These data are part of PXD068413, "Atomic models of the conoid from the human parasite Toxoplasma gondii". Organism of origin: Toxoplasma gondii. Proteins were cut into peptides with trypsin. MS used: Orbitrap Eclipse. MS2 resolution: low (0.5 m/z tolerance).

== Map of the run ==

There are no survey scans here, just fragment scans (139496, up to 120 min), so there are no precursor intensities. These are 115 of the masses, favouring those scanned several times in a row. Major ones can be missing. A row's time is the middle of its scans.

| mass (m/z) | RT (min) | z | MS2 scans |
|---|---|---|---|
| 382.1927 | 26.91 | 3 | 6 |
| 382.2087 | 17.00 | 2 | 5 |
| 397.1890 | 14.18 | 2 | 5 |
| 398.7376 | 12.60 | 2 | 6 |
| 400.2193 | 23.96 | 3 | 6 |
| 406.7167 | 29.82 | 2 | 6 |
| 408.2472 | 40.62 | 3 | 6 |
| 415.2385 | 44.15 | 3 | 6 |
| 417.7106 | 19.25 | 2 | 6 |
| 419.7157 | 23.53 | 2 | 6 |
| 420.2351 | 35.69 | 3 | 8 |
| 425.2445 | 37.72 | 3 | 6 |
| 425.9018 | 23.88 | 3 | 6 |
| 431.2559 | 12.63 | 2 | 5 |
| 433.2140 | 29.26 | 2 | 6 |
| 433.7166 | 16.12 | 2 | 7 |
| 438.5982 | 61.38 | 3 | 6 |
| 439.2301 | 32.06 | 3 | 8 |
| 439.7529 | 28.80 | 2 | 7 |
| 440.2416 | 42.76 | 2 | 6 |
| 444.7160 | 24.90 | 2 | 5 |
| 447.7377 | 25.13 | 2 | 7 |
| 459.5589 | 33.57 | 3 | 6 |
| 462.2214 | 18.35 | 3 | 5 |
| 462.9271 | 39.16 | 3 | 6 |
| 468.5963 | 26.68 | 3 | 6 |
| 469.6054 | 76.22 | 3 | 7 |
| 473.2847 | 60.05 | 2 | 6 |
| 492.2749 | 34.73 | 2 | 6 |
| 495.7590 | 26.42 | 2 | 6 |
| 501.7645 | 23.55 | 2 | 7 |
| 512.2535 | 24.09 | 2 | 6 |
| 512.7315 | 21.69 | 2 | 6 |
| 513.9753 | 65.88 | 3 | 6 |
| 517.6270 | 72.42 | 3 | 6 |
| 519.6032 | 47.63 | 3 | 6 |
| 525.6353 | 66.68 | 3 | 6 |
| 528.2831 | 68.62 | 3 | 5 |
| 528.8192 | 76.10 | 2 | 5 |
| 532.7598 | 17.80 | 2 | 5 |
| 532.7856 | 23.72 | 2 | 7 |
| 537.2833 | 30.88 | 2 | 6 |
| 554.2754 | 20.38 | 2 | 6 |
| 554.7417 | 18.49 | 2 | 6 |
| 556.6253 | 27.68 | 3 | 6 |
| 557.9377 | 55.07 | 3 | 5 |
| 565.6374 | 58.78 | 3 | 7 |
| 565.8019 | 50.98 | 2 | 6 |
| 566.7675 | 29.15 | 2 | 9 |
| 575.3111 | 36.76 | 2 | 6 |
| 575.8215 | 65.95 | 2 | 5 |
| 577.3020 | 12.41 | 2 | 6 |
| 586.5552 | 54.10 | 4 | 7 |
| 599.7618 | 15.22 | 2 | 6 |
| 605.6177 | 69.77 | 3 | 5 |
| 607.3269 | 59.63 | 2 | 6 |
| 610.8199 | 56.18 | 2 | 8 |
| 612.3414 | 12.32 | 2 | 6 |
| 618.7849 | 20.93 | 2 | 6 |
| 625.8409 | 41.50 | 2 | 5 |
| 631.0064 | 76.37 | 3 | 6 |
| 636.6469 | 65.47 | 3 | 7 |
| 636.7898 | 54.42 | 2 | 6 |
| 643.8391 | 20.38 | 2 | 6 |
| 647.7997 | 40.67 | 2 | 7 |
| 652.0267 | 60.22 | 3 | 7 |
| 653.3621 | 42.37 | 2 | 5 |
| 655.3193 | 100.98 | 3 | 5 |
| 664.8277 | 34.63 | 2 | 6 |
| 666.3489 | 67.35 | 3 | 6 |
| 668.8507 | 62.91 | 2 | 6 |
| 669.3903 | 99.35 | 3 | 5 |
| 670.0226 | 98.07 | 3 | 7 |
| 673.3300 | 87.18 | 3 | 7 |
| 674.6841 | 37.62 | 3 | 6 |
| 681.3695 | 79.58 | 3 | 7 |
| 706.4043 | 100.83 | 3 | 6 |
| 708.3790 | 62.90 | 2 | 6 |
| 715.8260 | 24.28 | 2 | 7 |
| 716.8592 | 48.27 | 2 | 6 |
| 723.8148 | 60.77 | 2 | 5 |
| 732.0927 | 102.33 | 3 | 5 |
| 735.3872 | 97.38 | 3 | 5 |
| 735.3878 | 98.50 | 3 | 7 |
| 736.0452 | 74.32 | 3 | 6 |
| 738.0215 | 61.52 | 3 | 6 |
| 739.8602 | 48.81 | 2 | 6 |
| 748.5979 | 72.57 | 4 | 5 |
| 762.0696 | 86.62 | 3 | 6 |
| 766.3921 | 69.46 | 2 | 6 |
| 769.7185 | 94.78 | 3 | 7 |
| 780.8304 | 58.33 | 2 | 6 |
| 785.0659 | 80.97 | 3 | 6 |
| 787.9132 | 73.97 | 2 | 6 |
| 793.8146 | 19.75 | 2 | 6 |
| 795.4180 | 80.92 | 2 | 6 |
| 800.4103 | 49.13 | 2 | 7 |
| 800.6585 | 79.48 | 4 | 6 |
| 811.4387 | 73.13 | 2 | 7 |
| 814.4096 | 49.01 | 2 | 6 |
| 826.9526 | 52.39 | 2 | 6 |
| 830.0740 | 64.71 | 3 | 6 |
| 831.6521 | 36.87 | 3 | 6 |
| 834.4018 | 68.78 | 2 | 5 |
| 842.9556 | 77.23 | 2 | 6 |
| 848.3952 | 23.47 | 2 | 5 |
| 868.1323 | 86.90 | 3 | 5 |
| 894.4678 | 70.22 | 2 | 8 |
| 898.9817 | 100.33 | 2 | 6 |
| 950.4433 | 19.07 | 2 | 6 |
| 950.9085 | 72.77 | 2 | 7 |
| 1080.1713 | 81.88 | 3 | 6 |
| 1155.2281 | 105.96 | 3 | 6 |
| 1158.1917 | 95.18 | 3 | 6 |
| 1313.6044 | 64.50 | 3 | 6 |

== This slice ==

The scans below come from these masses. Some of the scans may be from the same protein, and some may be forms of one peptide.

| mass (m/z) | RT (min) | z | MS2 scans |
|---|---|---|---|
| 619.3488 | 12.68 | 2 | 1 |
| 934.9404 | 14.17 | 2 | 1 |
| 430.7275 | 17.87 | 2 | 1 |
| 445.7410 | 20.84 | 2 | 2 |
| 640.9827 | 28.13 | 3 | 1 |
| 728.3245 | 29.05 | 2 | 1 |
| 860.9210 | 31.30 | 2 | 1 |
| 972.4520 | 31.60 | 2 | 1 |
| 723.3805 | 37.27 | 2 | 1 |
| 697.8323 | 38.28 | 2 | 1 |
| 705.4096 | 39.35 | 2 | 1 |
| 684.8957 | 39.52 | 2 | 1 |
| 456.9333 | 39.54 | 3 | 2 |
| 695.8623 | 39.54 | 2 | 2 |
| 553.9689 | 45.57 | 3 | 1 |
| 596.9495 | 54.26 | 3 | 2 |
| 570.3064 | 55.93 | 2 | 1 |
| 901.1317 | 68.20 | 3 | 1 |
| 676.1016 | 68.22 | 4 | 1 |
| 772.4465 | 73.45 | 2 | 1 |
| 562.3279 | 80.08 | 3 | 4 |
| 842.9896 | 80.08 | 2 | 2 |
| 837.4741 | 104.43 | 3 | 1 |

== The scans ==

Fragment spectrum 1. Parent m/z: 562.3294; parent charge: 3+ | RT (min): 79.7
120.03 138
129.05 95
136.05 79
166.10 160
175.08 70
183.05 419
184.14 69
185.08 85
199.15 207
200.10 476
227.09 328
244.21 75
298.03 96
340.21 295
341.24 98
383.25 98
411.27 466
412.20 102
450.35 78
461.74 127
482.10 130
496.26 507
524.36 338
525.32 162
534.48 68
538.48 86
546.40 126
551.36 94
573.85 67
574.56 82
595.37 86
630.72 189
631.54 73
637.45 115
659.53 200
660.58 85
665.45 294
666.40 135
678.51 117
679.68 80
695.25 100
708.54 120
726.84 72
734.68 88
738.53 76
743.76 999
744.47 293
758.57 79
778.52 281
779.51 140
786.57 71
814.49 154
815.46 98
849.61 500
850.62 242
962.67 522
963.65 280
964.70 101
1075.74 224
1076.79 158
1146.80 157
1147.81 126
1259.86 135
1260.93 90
What it could be:
  AQPELAILAINTFRK (prob. 99%)
Peaks accounted for: immonium F (120.03), b2-NH3 (183.05), b2 (200.10), y10³⁺ (383.25), y3 (450.35), y8²⁺ (482.10), y13³⁺ (496.26), y4-NH3 (534.48), y9²⁺ (538.48), y4 (551.36), y10²⁺ (573.85), y11²⁺ (630.72), y5 (665.45), y5 isotope (666.40), y12²⁺ (695.25), y13-H2O²⁺ (734.68), y13²⁺ (743.76), y6 (778.52), y6 isotope (779.51), y7 (849.61), y7 isotope (850.62), y8 (962.67), y8 isotope (963.65), y9 (1075.74), y9 isotope (1076.79), y10 (1146.80), y10 isotope (1147.81), y11 (1259.86), y11 isotope (1260.93)

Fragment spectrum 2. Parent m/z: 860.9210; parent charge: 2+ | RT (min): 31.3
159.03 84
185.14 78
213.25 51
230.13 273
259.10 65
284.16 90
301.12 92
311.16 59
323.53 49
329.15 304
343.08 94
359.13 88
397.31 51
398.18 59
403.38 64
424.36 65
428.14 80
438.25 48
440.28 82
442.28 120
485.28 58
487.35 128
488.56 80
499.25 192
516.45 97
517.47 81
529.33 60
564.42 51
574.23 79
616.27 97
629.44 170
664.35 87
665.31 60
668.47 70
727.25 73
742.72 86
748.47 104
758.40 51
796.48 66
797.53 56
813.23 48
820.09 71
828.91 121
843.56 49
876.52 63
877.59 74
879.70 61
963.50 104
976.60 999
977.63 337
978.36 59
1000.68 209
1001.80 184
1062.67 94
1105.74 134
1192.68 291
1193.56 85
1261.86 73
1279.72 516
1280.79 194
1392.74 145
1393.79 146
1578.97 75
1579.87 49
What it could be:
  SAAVLSSEPSGASSSEVR (prob. 99%)
Peaks accounted for: b2 (159.03), b3 (230.13), a4 (301.12), b4-H2O (311.16), b4 (329.15), y3 (403.38), b5-H2O (424.36), y9²⁺ (440.28), b5 (442.28), b6 (529.33), b7 (616.27), y6 (664.35), b8-H2O (727.25), y10 (976.60), y10 isotope (977.63), y11 (1105.74), y12 (1192.68), y12 isotope (1193.56), y13 (1279.72), y13 isotope (1280.79), y14 (1392.74), y14 isotope (1393.79)

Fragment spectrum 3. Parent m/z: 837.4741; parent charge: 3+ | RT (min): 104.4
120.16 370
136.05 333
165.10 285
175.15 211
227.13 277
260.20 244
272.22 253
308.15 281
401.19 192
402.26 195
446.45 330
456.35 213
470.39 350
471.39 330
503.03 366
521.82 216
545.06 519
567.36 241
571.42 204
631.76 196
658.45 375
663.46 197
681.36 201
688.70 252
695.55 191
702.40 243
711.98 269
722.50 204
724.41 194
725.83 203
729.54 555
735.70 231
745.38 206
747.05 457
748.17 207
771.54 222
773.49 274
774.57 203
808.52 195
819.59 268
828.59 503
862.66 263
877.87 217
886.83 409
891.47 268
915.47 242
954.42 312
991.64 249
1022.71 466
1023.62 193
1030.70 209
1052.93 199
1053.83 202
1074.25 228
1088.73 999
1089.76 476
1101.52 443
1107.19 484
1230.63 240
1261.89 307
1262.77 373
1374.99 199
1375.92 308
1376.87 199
What it could be:
  KLC[+57.0215]PPLVTLLSAEPEIQYVALR (prob. 90%)
Peaks accounted for: immonium Y (136.05), y1 (175.15), b3 (402.26), y9²⁺ (545.06), y12²⁺ (688.70), b13²⁺ (711.98), y13²⁺ (745.38), b7 (808.52), y7 (862.66), b8-H2O (891.47), y8 (991.64), b9 (1022.71), b9 isotope (1023.62), y9 (1088.73), y9 isotope (1089.76), y12 (1375.92), y12 isotope (1376.87)

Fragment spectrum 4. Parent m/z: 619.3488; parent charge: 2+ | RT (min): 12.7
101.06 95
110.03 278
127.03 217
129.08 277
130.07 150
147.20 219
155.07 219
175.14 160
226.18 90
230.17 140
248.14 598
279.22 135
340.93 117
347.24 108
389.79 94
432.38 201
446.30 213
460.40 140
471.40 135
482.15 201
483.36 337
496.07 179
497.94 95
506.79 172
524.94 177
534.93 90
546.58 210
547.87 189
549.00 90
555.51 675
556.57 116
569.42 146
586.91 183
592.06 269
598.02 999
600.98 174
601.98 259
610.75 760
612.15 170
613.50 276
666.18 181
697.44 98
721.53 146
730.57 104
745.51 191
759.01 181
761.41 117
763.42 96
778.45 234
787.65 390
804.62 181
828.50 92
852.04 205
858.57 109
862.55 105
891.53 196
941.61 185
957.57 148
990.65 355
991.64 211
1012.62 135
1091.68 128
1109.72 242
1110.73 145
What it could be:
  KPAHTQDLVTK (prob. 99%)
Peaks accounted for: immonium H (110.03), y1-H2O (129.08), y1 (147.20), b2 (226.18), y2-H2O (230.17), y2 (248.14), b3-H2O (279.22), y3 (347.24), y4 (460.40), y8²⁺ (471.40), y10²⁺ (555.51), p-H2O²⁺ (610.75), b7-NH3 (761.41), b7 (778.45), y7 (804.62), b8 (891.53), y8 (941.61), b9 (990.65), b9 isotope (991.64), y9 (1012.62), b10 (1091.68), y10 (1109.72), y10 isotope (1110.73)

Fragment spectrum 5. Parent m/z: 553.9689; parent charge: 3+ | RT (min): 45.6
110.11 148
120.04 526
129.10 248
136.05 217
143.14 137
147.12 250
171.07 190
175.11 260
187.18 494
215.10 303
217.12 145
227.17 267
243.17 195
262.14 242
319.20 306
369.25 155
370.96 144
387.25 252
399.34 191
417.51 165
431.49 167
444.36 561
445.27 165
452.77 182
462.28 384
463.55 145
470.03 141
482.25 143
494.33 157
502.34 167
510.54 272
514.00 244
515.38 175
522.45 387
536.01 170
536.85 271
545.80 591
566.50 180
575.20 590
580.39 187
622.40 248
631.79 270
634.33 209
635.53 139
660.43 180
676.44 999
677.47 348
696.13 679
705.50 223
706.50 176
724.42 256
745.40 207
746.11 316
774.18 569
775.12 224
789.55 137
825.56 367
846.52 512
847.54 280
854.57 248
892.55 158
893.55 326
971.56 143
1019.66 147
What it could be:
  LGVEIEADKGSVTSVR (prob. 99%)
Peaks accounted for: a2 (143.14), b2 (171.07), y1 (175.11), b4 (399.34), y8²⁺ (417.51), y4 (462.28), b5-H2O (494.33), y11²⁺ (575.20), y12²⁺ (631.79), y13²⁺ (696.13), y7 (705.50), y14²⁺ (745.40), y15²⁺ (774.18), y10 (1019.66)

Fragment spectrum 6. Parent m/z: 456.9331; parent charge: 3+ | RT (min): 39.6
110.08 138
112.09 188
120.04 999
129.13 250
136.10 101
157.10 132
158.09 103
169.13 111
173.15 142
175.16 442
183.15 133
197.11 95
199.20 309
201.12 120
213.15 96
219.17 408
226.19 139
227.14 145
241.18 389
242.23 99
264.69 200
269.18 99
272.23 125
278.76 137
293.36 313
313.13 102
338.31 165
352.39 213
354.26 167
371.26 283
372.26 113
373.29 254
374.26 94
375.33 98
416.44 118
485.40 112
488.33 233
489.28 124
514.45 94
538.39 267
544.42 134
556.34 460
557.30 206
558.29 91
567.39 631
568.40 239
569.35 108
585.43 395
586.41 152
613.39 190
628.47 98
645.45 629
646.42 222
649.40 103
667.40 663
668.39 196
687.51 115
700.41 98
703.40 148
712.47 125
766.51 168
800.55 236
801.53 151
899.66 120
What it could be:
  LLDKVTNPDVVR (prob. 99%)
Peaks accounted for: y1-H2O (157.10), y1 (175.16), a2 (199.20), b2 (227.14), y5²⁺ (293.36), y3 (373.29), y4 (488.33), y9²⁺ (514.45), y5-H2O (567.39), y5-H2O isotope (568.40), y5 (585.43), y5 isotope (586.41), y11²⁺ (628.47), b7-H2O (766.51), y7 (800.55), y7 isotope (801.53), y8 (899.66)

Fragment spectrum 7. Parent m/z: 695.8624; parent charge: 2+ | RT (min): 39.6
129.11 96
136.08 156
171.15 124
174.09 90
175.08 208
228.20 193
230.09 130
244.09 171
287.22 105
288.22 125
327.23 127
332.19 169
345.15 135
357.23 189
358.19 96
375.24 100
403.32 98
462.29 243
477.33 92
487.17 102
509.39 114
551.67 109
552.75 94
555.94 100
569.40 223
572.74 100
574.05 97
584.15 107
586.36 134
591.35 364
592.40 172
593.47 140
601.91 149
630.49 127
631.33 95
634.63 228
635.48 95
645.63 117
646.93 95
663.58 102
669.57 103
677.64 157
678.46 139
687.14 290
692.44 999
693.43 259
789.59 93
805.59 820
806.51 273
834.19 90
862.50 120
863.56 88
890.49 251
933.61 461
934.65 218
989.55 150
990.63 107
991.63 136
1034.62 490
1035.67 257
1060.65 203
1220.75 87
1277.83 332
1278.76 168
What it could be:
  IGGETQLTESSLR (prob. 99%)
Peaks accounted for: b2 (171.15), y1 (175.08), b3 (228.20), y2 (288.22), b4 (357.23), y3 (375.24), y7²⁺ (403.32), y4 (462.29), b6-NH3 (569.40), b6 (586.36), y5 (591.35), y5 isotope (592.40), p-H2O²⁺ (687.14), y6 (692.44), y6 isotope (693.43), y7 (805.59), y7 isotope (806.51), y8 (933.61), y8 isotope (934.65), y9 (1034.62), y9 isotope (1035.67), y11 (1220.75), y12 (1277.83), y12 isotope (1278.76)

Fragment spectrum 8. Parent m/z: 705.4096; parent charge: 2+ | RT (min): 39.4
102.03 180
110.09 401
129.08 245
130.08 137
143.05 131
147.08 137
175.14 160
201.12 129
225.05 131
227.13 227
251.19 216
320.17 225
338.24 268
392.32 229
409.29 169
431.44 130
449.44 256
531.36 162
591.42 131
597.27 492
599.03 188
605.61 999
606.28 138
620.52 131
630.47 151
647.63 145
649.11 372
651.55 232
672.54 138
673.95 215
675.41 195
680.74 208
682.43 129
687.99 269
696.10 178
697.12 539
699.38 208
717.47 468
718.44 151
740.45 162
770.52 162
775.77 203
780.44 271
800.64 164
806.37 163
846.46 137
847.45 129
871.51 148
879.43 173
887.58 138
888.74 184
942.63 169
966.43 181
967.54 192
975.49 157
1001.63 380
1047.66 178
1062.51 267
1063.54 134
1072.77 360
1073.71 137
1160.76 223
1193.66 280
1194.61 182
What it could be:
  LSHANSAVVLSAIK (prob. 99%)
Peaks accounted for: immonium H (110.09), y1-H2O (129.08), y1 (147.08), b2 (201.12), b3-H2O (320.17), b3 (338.24), b4 (409.29), y5 (531.36), y12²⁺ (605.61), y6 (630.47), y13²⁺ (649.11), b8 (780.44), y8 (800.64), b9 (879.43), y9 (887.58), b10-NH3 (975.49), y10 (1001.63), b11-NH3 (1062.51), b11-NH3 isotope (1063.54), y11 (1072.77), y11 isotope (1073.71)

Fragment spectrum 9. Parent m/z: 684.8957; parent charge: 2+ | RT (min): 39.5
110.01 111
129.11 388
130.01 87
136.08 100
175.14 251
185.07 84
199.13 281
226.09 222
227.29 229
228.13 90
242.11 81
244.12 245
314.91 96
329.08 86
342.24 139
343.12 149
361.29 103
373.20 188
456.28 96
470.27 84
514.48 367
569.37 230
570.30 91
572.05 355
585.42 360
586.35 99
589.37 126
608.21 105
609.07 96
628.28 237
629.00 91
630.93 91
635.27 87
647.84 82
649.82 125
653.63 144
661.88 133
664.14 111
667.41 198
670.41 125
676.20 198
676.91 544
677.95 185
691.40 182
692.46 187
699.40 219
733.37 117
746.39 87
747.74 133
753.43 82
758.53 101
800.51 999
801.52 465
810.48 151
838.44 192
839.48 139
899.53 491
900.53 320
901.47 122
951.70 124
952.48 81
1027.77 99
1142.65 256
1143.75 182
The same neutral mass as scan 6, at another charge and at about the same time. Recurring here: scan 6's b2, y1, y3, y5, y7, y8 and y9²⁺.
What it could be:
  LLDKVTNPDVVR (prob. 99%)
Peaks accounted for: y1 (175.14), a2 (199.13), b2 (227.29), b3 (342.24), y3 (373.20), b4 or y4-H2O (470.27), y9²⁺ (514.48), b5 (569.37), b5 isotope (570.30), y10²⁺ (572.05), y5 (585.42), y5 isotope (586.35), b6 (670.41), p-H2O²⁺ (676.20), y6 (699.40), y7 (800.51), y7 isotope (801.52), y8 (899.53), y8 isotope (900.53), y10 (1142.65), y10 isotope (1143.75)

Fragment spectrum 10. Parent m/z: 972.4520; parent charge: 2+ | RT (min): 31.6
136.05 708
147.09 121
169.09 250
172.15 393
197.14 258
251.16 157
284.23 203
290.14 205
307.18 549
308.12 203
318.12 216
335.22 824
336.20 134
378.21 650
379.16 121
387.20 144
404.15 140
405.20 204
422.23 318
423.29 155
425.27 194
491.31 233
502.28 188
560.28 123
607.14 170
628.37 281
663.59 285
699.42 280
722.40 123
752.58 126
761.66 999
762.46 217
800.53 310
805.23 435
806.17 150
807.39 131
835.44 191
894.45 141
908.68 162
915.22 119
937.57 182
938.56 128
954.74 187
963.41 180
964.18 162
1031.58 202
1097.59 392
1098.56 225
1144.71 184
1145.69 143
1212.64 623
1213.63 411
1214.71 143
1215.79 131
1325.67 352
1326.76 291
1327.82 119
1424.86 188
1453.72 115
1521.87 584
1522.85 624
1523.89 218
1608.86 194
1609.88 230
What it could be: unidentified

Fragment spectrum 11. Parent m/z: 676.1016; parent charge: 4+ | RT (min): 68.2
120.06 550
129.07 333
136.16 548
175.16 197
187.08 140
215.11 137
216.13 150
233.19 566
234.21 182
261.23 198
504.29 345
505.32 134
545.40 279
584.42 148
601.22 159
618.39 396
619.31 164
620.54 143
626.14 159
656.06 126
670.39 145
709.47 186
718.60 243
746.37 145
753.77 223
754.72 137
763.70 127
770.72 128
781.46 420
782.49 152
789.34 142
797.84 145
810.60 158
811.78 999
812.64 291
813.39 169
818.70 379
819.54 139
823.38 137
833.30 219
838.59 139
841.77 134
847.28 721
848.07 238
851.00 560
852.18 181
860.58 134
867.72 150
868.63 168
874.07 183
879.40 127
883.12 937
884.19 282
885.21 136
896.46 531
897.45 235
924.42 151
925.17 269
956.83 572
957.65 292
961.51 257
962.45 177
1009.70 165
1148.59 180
What it could be:
  KVVFAPKPPINEDADALDYNTLDR (prob. 99%)
Peaks accounted for: immonium F (120.06), immonium Y (136.16), y1 (175.16), y4 (504.29), y4 isotope (505.32), b5 (545.40), y5 (618.39), y5 isotope (619.31), b13-H2O²⁺ (709.47), b13²⁺ (718.60), y6 (781.46), y6 isotope (782.49), b15²⁺ (811.78), b16²⁺ (847.28), y15-H2O²⁺ (860.58), b8 (867.72), y7-NH3 (879.40), y7 (896.46), y7 isotope (897.45)

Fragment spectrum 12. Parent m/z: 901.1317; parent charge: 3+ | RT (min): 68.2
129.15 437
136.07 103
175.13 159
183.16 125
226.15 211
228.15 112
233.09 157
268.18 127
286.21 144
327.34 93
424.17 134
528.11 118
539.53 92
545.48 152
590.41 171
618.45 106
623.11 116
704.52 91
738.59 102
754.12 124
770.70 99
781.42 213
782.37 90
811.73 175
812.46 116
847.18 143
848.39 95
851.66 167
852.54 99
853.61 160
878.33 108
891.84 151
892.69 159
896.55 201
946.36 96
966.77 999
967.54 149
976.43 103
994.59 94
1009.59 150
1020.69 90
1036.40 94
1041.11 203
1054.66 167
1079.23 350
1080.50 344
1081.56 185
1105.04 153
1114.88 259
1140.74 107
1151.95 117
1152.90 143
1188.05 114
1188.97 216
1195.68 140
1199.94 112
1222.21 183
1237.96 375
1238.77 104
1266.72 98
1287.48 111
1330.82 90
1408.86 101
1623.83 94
The same neutral mass as scan 11, in a different charge state and at about the same time. The peaks in common include that scan's b5, b15²⁺, b16²⁺, y1, y5, y6 and y7.
What it could be:
  KVVFAPKPPINEDADALDYNTLDR (prob. 99%)
Peaks accounted for: immonium Y (136.07), y1 (175.13), b2 (228.15), b3 (327.34), b10²⁺ (539.53), b5 (545.48), y5 (618.45), b14²⁺ (754.12), b7 (770.70), y6 (781.42), y6 isotope (782.37), b15²⁺ (811.73), b16²⁺ (847.18), y7 (896.55), y17²⁺ (966.77), y8 (1009.59), y19²⁺ (1079.23), y9 (1080.50), y9 isotope (1081.56), y20²⁺ (1114.88), y21²⁺ (1188.05), y10 (1195.68), y22²⁺ (1237.96), y11 (1266.72), y23²⁺ (1287.48)

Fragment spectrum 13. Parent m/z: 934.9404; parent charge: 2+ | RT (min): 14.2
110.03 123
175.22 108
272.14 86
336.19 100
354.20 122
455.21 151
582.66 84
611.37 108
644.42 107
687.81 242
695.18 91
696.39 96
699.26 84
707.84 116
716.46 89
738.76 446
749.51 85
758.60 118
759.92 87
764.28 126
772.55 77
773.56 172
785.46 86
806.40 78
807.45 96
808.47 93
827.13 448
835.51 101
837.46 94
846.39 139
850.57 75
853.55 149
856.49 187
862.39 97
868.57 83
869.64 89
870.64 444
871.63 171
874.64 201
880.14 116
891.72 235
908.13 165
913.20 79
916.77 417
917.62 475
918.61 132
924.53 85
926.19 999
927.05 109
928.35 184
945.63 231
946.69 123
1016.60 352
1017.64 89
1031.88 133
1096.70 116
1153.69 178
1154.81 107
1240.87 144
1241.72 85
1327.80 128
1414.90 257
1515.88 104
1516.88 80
What it could be:
  ESHTSSSHAATGTETLPR (prob. 99%)
Peaks accounted for: immonium H (110.03), y1 (175.22), y2 (272.14), b3-H2O (336.19), b3 (354.20), b4 (455.21), b6-H2O (611.37), b7 or y6 (716.46), y15²⁺ (758.60), y7 (773.56), y16²⁺ (827.13), b8-H2O (835.51), b8 (853.55), y8-H2O (856.49), y17²⁺ (870.64), y8 (874.64), b9 (924.53), p-H2O²⁺ (926.19), y9 (945.63), y9 isotope (946.69), y10 (1016.60), y10 isotope (1017.64), b11 (1096.70), y11 or b12 (1153.69), y12 (1240.87), y12 isotope (1241.72), y13 (1327.80), y14 (1414.90), y15 (1515.88), y15 isotope (1516.88)

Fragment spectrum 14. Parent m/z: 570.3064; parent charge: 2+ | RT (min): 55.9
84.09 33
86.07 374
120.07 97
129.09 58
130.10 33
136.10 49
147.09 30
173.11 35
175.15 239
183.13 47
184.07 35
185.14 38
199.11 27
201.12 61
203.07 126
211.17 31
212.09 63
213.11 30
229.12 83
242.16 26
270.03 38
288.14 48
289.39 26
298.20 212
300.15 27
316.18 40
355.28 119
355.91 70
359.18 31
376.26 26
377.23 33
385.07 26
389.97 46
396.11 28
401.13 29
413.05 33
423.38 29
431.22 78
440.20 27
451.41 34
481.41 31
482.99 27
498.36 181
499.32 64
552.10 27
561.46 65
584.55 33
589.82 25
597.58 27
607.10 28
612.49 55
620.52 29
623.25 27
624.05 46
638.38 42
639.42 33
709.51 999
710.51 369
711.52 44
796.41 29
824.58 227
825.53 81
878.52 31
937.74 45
What it could be:
  DSLDPNPLIR (prob. 99%)
Peaks accounted for: immonium L/I (86.07), y1 or a2 (175.15), b2-H2O (185.14), b2 (203.07), b3-H2O (298.20), b3 (316.18), y6²⁺ (355.28), b4 (431.22), y4-NH3 (481.41), y4 (498.36), y4 isotope (499.32), y5 (612.49), y6 (709.51), y6 isotope (710.51), y7 (824.58), y7 isotope (825.53)

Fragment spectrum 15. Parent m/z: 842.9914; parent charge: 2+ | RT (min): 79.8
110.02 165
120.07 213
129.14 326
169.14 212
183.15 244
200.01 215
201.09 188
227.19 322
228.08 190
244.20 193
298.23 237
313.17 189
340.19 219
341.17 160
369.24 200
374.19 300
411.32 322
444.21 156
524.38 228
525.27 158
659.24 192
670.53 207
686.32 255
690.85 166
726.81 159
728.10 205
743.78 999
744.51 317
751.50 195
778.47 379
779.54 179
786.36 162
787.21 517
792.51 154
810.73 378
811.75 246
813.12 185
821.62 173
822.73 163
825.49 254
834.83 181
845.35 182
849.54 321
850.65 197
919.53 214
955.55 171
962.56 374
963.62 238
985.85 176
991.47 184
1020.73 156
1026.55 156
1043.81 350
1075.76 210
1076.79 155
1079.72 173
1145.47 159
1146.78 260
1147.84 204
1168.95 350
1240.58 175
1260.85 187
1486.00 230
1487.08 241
Same neutral mass as scan 1, at another charge and at about the same time. Shared peaks include scan 1's b2, y6, y7, y8, y9, y10 and y13²⁺.
What it could be:
  AQPELAILAINTFRK (prob. 99%)
Peaks accounted for: immonium F (120.07), y1-H2O (129.14), b2-NH3 (183.15), b2 (200.01), y13²⁺ (743.78), y6 (778.47), y6 isotope (779.54), y7 (849.54), y7 isotope (850.65), y8 (962.56), y8 isotope (963.62), b10 (1020.73), y9 (1075.76), y9 isotope (1076.79), y10 (1146.78), y10 isotope (1147.84), y13 (1486.00), y13 isotope (1487.08)

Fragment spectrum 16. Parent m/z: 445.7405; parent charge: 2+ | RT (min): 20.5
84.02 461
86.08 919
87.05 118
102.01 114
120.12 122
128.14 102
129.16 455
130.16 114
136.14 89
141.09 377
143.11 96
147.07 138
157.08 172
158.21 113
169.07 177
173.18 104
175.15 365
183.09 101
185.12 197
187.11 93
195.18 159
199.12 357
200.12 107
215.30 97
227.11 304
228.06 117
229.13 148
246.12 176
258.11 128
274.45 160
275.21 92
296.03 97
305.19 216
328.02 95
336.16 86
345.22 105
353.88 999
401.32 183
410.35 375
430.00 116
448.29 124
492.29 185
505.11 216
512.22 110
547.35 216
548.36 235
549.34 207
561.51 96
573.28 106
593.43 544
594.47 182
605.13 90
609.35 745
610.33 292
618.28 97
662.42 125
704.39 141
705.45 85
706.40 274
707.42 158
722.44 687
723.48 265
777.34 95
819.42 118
What it could be:
  APETFVAR (prob. 99%)
Peaks accounted for: immonium F (120.12), a2 (141.09), b2 (169.07), y1 (175.15), y2-NH3 (229.13), y2 (246.12), y3 (345.22), y7²⁺ (410.35), y4 (492.29), y5 (593.43), y5 isotope (594.47), y6-H2O (704.39), y6-H2O isotope (705.45), y6 (722.44), y6 isotope (723.48), y7 (819.42)

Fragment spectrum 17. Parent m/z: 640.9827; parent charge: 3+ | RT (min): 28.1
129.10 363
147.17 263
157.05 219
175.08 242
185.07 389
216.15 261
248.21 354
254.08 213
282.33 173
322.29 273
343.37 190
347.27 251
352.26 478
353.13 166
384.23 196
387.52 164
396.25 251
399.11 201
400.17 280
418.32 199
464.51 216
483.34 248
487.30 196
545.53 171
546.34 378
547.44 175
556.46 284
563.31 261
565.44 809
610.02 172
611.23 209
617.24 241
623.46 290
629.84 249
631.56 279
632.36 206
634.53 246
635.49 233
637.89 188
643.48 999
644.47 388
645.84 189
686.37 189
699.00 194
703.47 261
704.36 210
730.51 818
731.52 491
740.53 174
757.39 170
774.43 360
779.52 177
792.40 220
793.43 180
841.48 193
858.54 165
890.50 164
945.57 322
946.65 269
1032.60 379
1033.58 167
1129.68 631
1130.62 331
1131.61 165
What it could be:
  QSSLM[+15.9949]ASAPSSQSPQAVTK (prob. 99%)
Peaks accounted for: y1-H2O (129.10), y1 (147.17), b2 (216.15), y2 (248.21), y6²⁺ (322.29), y3 (347.27), y4 (418.32), y5 (546.34), y5 isotope (547.44), y11-H2O²⁺ (556.46), b5 (563.31), y11²⁺ (565.44), y6 (643.48), y7 (730.51), y7 isotope (731.52), b8-H2O (774.43), b8 (792.40), y8-NH3 (841.48), y8 (858.54), y9 (945.57), y10 (1032.60), y10 isotope (1033.58), y11 (1129.68), y11 isotope (1130.62)

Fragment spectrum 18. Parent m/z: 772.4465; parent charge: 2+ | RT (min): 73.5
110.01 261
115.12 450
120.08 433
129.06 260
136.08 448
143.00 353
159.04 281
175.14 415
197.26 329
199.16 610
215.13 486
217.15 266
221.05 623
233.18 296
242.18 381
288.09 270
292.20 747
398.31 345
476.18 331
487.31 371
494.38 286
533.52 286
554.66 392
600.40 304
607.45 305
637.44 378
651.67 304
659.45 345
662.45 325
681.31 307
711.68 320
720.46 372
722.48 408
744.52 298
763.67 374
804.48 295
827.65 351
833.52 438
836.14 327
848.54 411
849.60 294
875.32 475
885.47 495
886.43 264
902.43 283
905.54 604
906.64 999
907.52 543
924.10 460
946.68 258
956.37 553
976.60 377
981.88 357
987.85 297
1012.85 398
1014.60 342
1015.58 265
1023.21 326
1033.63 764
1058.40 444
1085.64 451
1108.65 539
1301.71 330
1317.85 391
What it could be:
  LIGNISLLSSVYHK (prob. 90%)
Peaks accounted for: immonium H (110.01), y1-H2O (129.06), immonium Y (136.08), a2 (199.16), b4 (398.31), b5-NH3 (494.38), y12²⁺ (659.45), b7 (711.68), y6 (720.46), p-H2O²⁺ (763.67), y7 (833.52), y8 (946.68), y9 (1033.63), y12 (1317.85)

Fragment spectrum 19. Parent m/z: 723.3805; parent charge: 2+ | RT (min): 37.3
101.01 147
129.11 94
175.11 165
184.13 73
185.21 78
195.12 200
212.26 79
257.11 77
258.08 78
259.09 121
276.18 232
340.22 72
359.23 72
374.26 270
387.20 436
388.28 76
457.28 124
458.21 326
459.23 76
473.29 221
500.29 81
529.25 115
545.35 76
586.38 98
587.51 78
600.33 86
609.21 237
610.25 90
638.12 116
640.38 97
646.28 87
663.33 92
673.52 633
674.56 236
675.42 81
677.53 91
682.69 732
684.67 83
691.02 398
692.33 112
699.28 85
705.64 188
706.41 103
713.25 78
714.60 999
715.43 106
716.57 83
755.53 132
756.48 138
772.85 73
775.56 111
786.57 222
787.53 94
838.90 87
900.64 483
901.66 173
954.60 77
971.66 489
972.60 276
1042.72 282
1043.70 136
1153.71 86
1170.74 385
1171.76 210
What it could be:
  QM[+15.9949]QAANISLVAQR (prob. 99%)
Peaks accounted for: a1 (101.01), y1 (175.11), b2-H2O (258.08), b2-NH3 (259.09), b2 (276.18), y3 (374.26), b3-NH3 (387.20), b3-NH3 isotope (388.28), b4-H2O (457.28), b4-NH3 (458.21), b4-NH3 isotope (459.23), y4 (473.29), b5-NH3 (529.25), y5 (586.38), y6 (673.52), y6 isotope (674.56), p-H2O²⁺ (714.60), b7-NH3 (756.48), y7 (786.57), y7 isotope (787.53), y8 (900.64), y8 isotope (901.66), y9-NH3 (954.60), y9 (971.66), y9 isotope (972.60), y10 (1042.72), y10 isotope (1043.70), y11-NH3 (1153.71), y11 (1170.74), y11 isotope (1171.76)

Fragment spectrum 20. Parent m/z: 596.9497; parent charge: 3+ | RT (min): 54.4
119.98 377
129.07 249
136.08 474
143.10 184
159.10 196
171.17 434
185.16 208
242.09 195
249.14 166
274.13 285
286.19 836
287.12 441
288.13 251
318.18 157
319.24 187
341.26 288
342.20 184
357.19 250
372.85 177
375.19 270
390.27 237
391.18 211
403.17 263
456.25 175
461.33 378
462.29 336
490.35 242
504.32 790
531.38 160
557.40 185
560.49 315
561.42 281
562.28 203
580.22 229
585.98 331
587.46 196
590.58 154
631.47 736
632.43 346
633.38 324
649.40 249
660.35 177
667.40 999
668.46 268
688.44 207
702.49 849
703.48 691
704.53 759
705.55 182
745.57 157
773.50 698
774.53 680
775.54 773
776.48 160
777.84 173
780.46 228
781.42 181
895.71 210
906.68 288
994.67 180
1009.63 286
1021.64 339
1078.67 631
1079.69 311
What it could be: no peptide assigned

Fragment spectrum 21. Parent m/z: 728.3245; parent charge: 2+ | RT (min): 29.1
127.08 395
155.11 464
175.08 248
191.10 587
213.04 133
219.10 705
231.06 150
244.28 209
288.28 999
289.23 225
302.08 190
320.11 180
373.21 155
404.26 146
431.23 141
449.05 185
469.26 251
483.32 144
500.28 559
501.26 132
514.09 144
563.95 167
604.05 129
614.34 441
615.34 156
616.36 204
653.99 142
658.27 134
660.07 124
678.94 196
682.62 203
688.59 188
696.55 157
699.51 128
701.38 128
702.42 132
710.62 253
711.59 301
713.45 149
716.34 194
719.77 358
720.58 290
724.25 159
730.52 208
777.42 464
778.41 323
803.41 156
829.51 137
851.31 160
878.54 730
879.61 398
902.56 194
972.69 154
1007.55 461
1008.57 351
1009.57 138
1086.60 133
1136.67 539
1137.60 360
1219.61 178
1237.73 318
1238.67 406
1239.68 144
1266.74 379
What it could be:
  M[+15.9949]ATEETYNPDLR (prob. 99%)
Peaks accounted for: y1 (175.08), a2 (191.10), b2 (219.10), y2 (288.28), b3-H2O (302.08), b3 (320.11), b4-H2O (431.23), y4-NH3 (483.32), y4 (500.28), y4 isotope (501.26), y5 (614.34), y5 isotope (615.34), p-H2O²⁺ (719.77), y6 (777.42), y7 (878.54), y7 isotope (879.61), y8 (1007.55), y8 isotope (1008.57), y9 (1136.67), y9 isotope (1137.60), y10-H2O (1219.61), y10 (1237.73)

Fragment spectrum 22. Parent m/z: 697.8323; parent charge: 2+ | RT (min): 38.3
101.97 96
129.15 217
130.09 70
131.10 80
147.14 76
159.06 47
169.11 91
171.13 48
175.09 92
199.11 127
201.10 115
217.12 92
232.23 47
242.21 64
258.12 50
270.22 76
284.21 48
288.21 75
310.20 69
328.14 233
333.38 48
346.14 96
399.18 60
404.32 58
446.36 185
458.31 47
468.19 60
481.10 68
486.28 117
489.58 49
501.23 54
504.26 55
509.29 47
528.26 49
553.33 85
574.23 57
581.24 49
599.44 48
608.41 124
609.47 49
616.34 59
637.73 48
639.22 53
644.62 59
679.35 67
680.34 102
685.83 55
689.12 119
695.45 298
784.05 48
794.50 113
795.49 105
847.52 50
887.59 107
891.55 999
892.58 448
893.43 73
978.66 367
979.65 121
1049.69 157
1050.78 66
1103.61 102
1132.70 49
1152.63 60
What it could be:
  ESEASPVSGFATGR (prob. 99%)
Peaks accounted for: y1 (175.09), b2-H2O (199.11), b2 (217.12), y2 (232.23), b3-H2O (328.14), y3 (333.38), b3 (346.14), b4-H2O (399.18), y4 (404.32), y9²⁺ (446.36), b5-H2O (486.28), b5 (504.26), y6 (608.41), y6 isotope (609.47), p-H2O²⁺ (689.12), y7 (695.45), y8 (794.50), y9 (891.55), y9 isotope (892.58), y10 (978.66), y10 isotope (979.65), y11 (1049.69), y11 isotope (1050.78)

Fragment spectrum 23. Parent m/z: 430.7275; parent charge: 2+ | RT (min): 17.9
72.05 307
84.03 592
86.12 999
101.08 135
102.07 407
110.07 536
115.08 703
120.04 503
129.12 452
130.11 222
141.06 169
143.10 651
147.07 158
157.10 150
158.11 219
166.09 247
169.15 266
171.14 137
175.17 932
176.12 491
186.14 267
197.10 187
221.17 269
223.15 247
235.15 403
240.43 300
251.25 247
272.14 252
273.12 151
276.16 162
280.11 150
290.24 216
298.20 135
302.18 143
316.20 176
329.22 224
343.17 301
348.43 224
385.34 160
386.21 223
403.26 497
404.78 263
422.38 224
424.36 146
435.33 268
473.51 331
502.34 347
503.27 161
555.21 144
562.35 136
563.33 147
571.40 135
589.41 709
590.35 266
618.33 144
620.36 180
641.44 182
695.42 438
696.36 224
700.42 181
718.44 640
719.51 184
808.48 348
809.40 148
What it could be:
  AAESVLDR (prob. 99%)
Peaks accounted for: immonium V (72.05), immonium L/I (86.12), a2 (115.08), b2 (143.10), y1-H2O (157.10), y1-NH3 (158.11), y1 (175.17), b3 (272.14), y2 (290.24), y3-NH3 or y7-H2O²⁺ (386.21), y3 (403.26), y4 (502.34), b6 (571.40), y5 (589.41), y5 isotope (590.35), y6-H2O (700.42), y6 (718.44), y6 isotope (719.51)

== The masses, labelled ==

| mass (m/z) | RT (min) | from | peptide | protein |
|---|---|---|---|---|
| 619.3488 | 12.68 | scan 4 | KPAHTQDLVTK | AP complex subunit beta (S8GQ34) |
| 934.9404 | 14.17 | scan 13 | ESHTSSSHAATGTETLPR | GPI biosynthesis family Pig-F protein (A0A7J6K8L7) |
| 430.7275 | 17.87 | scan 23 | AAESVLDR | AP complex subunit beta (S8GQ34) |
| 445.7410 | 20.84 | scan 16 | APETFVAR | AP complex subunit beta (S8GQ34) |
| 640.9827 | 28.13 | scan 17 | QSSLM[+15.9949]ASAPSSQSPQAVTK | AP complex subunit beta (S8GQ34) |
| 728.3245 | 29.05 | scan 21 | M[+15.9949]ATEETYNPDLR | AP complex subunit beta (S8GQ34) |
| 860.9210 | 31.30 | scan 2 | SAAVLSSEPSGASSSEVR | GPI biosynthesis family Pig-F protein (A0A7J6K8L7) |
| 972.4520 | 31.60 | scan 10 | unknown | - |
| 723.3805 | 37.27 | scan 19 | QM[+15.9949]QAANISLVAQR | AP complex subunit beta (S8GQ34) |
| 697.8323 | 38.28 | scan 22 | ESEASPVSGFATGR | GPI biosynthesis family Pig-F protein (A0A7J6K8L7) |
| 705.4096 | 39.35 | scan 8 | LSHANSAVVLSAIK | AP complex subunit beta (S8GQ34) |
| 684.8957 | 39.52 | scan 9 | LLDKVTNPDVVR | AP complex subunit beta (S8GQ34) |
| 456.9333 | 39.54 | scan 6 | LLDKVTNPDVVR | AP complex subunit beta (S8GQ34) |
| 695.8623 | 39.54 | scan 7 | IGGETQLTESSLR | GPI biosynthesis family Pig-F protein (A0A7J6K8L7) |
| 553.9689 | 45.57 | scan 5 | LGVEIEADKGSVTSVR | GPI biosynthesis family Pig-F protein (A0A7J6K8L7) |
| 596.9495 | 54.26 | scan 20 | unknown | - |
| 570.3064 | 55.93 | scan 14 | DSLDPNPLIR | AP complex subunit beta (S8GQ34) |
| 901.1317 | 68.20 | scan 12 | KVVFAPKPPINEDADALDYNTLDR | AP complex subunit beta (S8GQ34) |
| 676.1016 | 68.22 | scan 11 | KVVFAPKPPINEDADALDYNTLDR | AP complex subunit beta (S8GQ34) |
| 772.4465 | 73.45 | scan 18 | LIGNISLLSSVYHK | AP complex subunit beta (S8GQ34) |
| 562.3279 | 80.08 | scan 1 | AQPELAILAINTFRK | AP complex subunit beta (S8GQ34) |
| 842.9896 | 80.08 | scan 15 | AQPELAILAINTFRK | AP complex subunit beta (S8GQ34) |
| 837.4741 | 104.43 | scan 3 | KLC[+57.0215]PPLVTLLSAEPEIQYVALR | AP complex subunit beta (S8GQ34) |

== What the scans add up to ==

- Scans 1, 3, 4, 6, 8, 9, 11, 12, 14, 15, 16, 17, 18, 19, 21 and 23: 13 peptides of AP complex subunit beta (TGME49_240870, S8GQ34). These scans cover residues 79-103, 239-246, 251-264, 269-280, 285-306, 497-507, 511-522, 541-586 and 831-862 of its 924 residues.
- Scans 2, 5, 7, 13 and 22: 5 peptides of GPI biosynthesis family Pig-F protein (TGRH88_025690, A0A7J6K8L7). These scans cover residues 3-16, 19-36, 88-105, 273-288 and 468-480 of its 496 residues.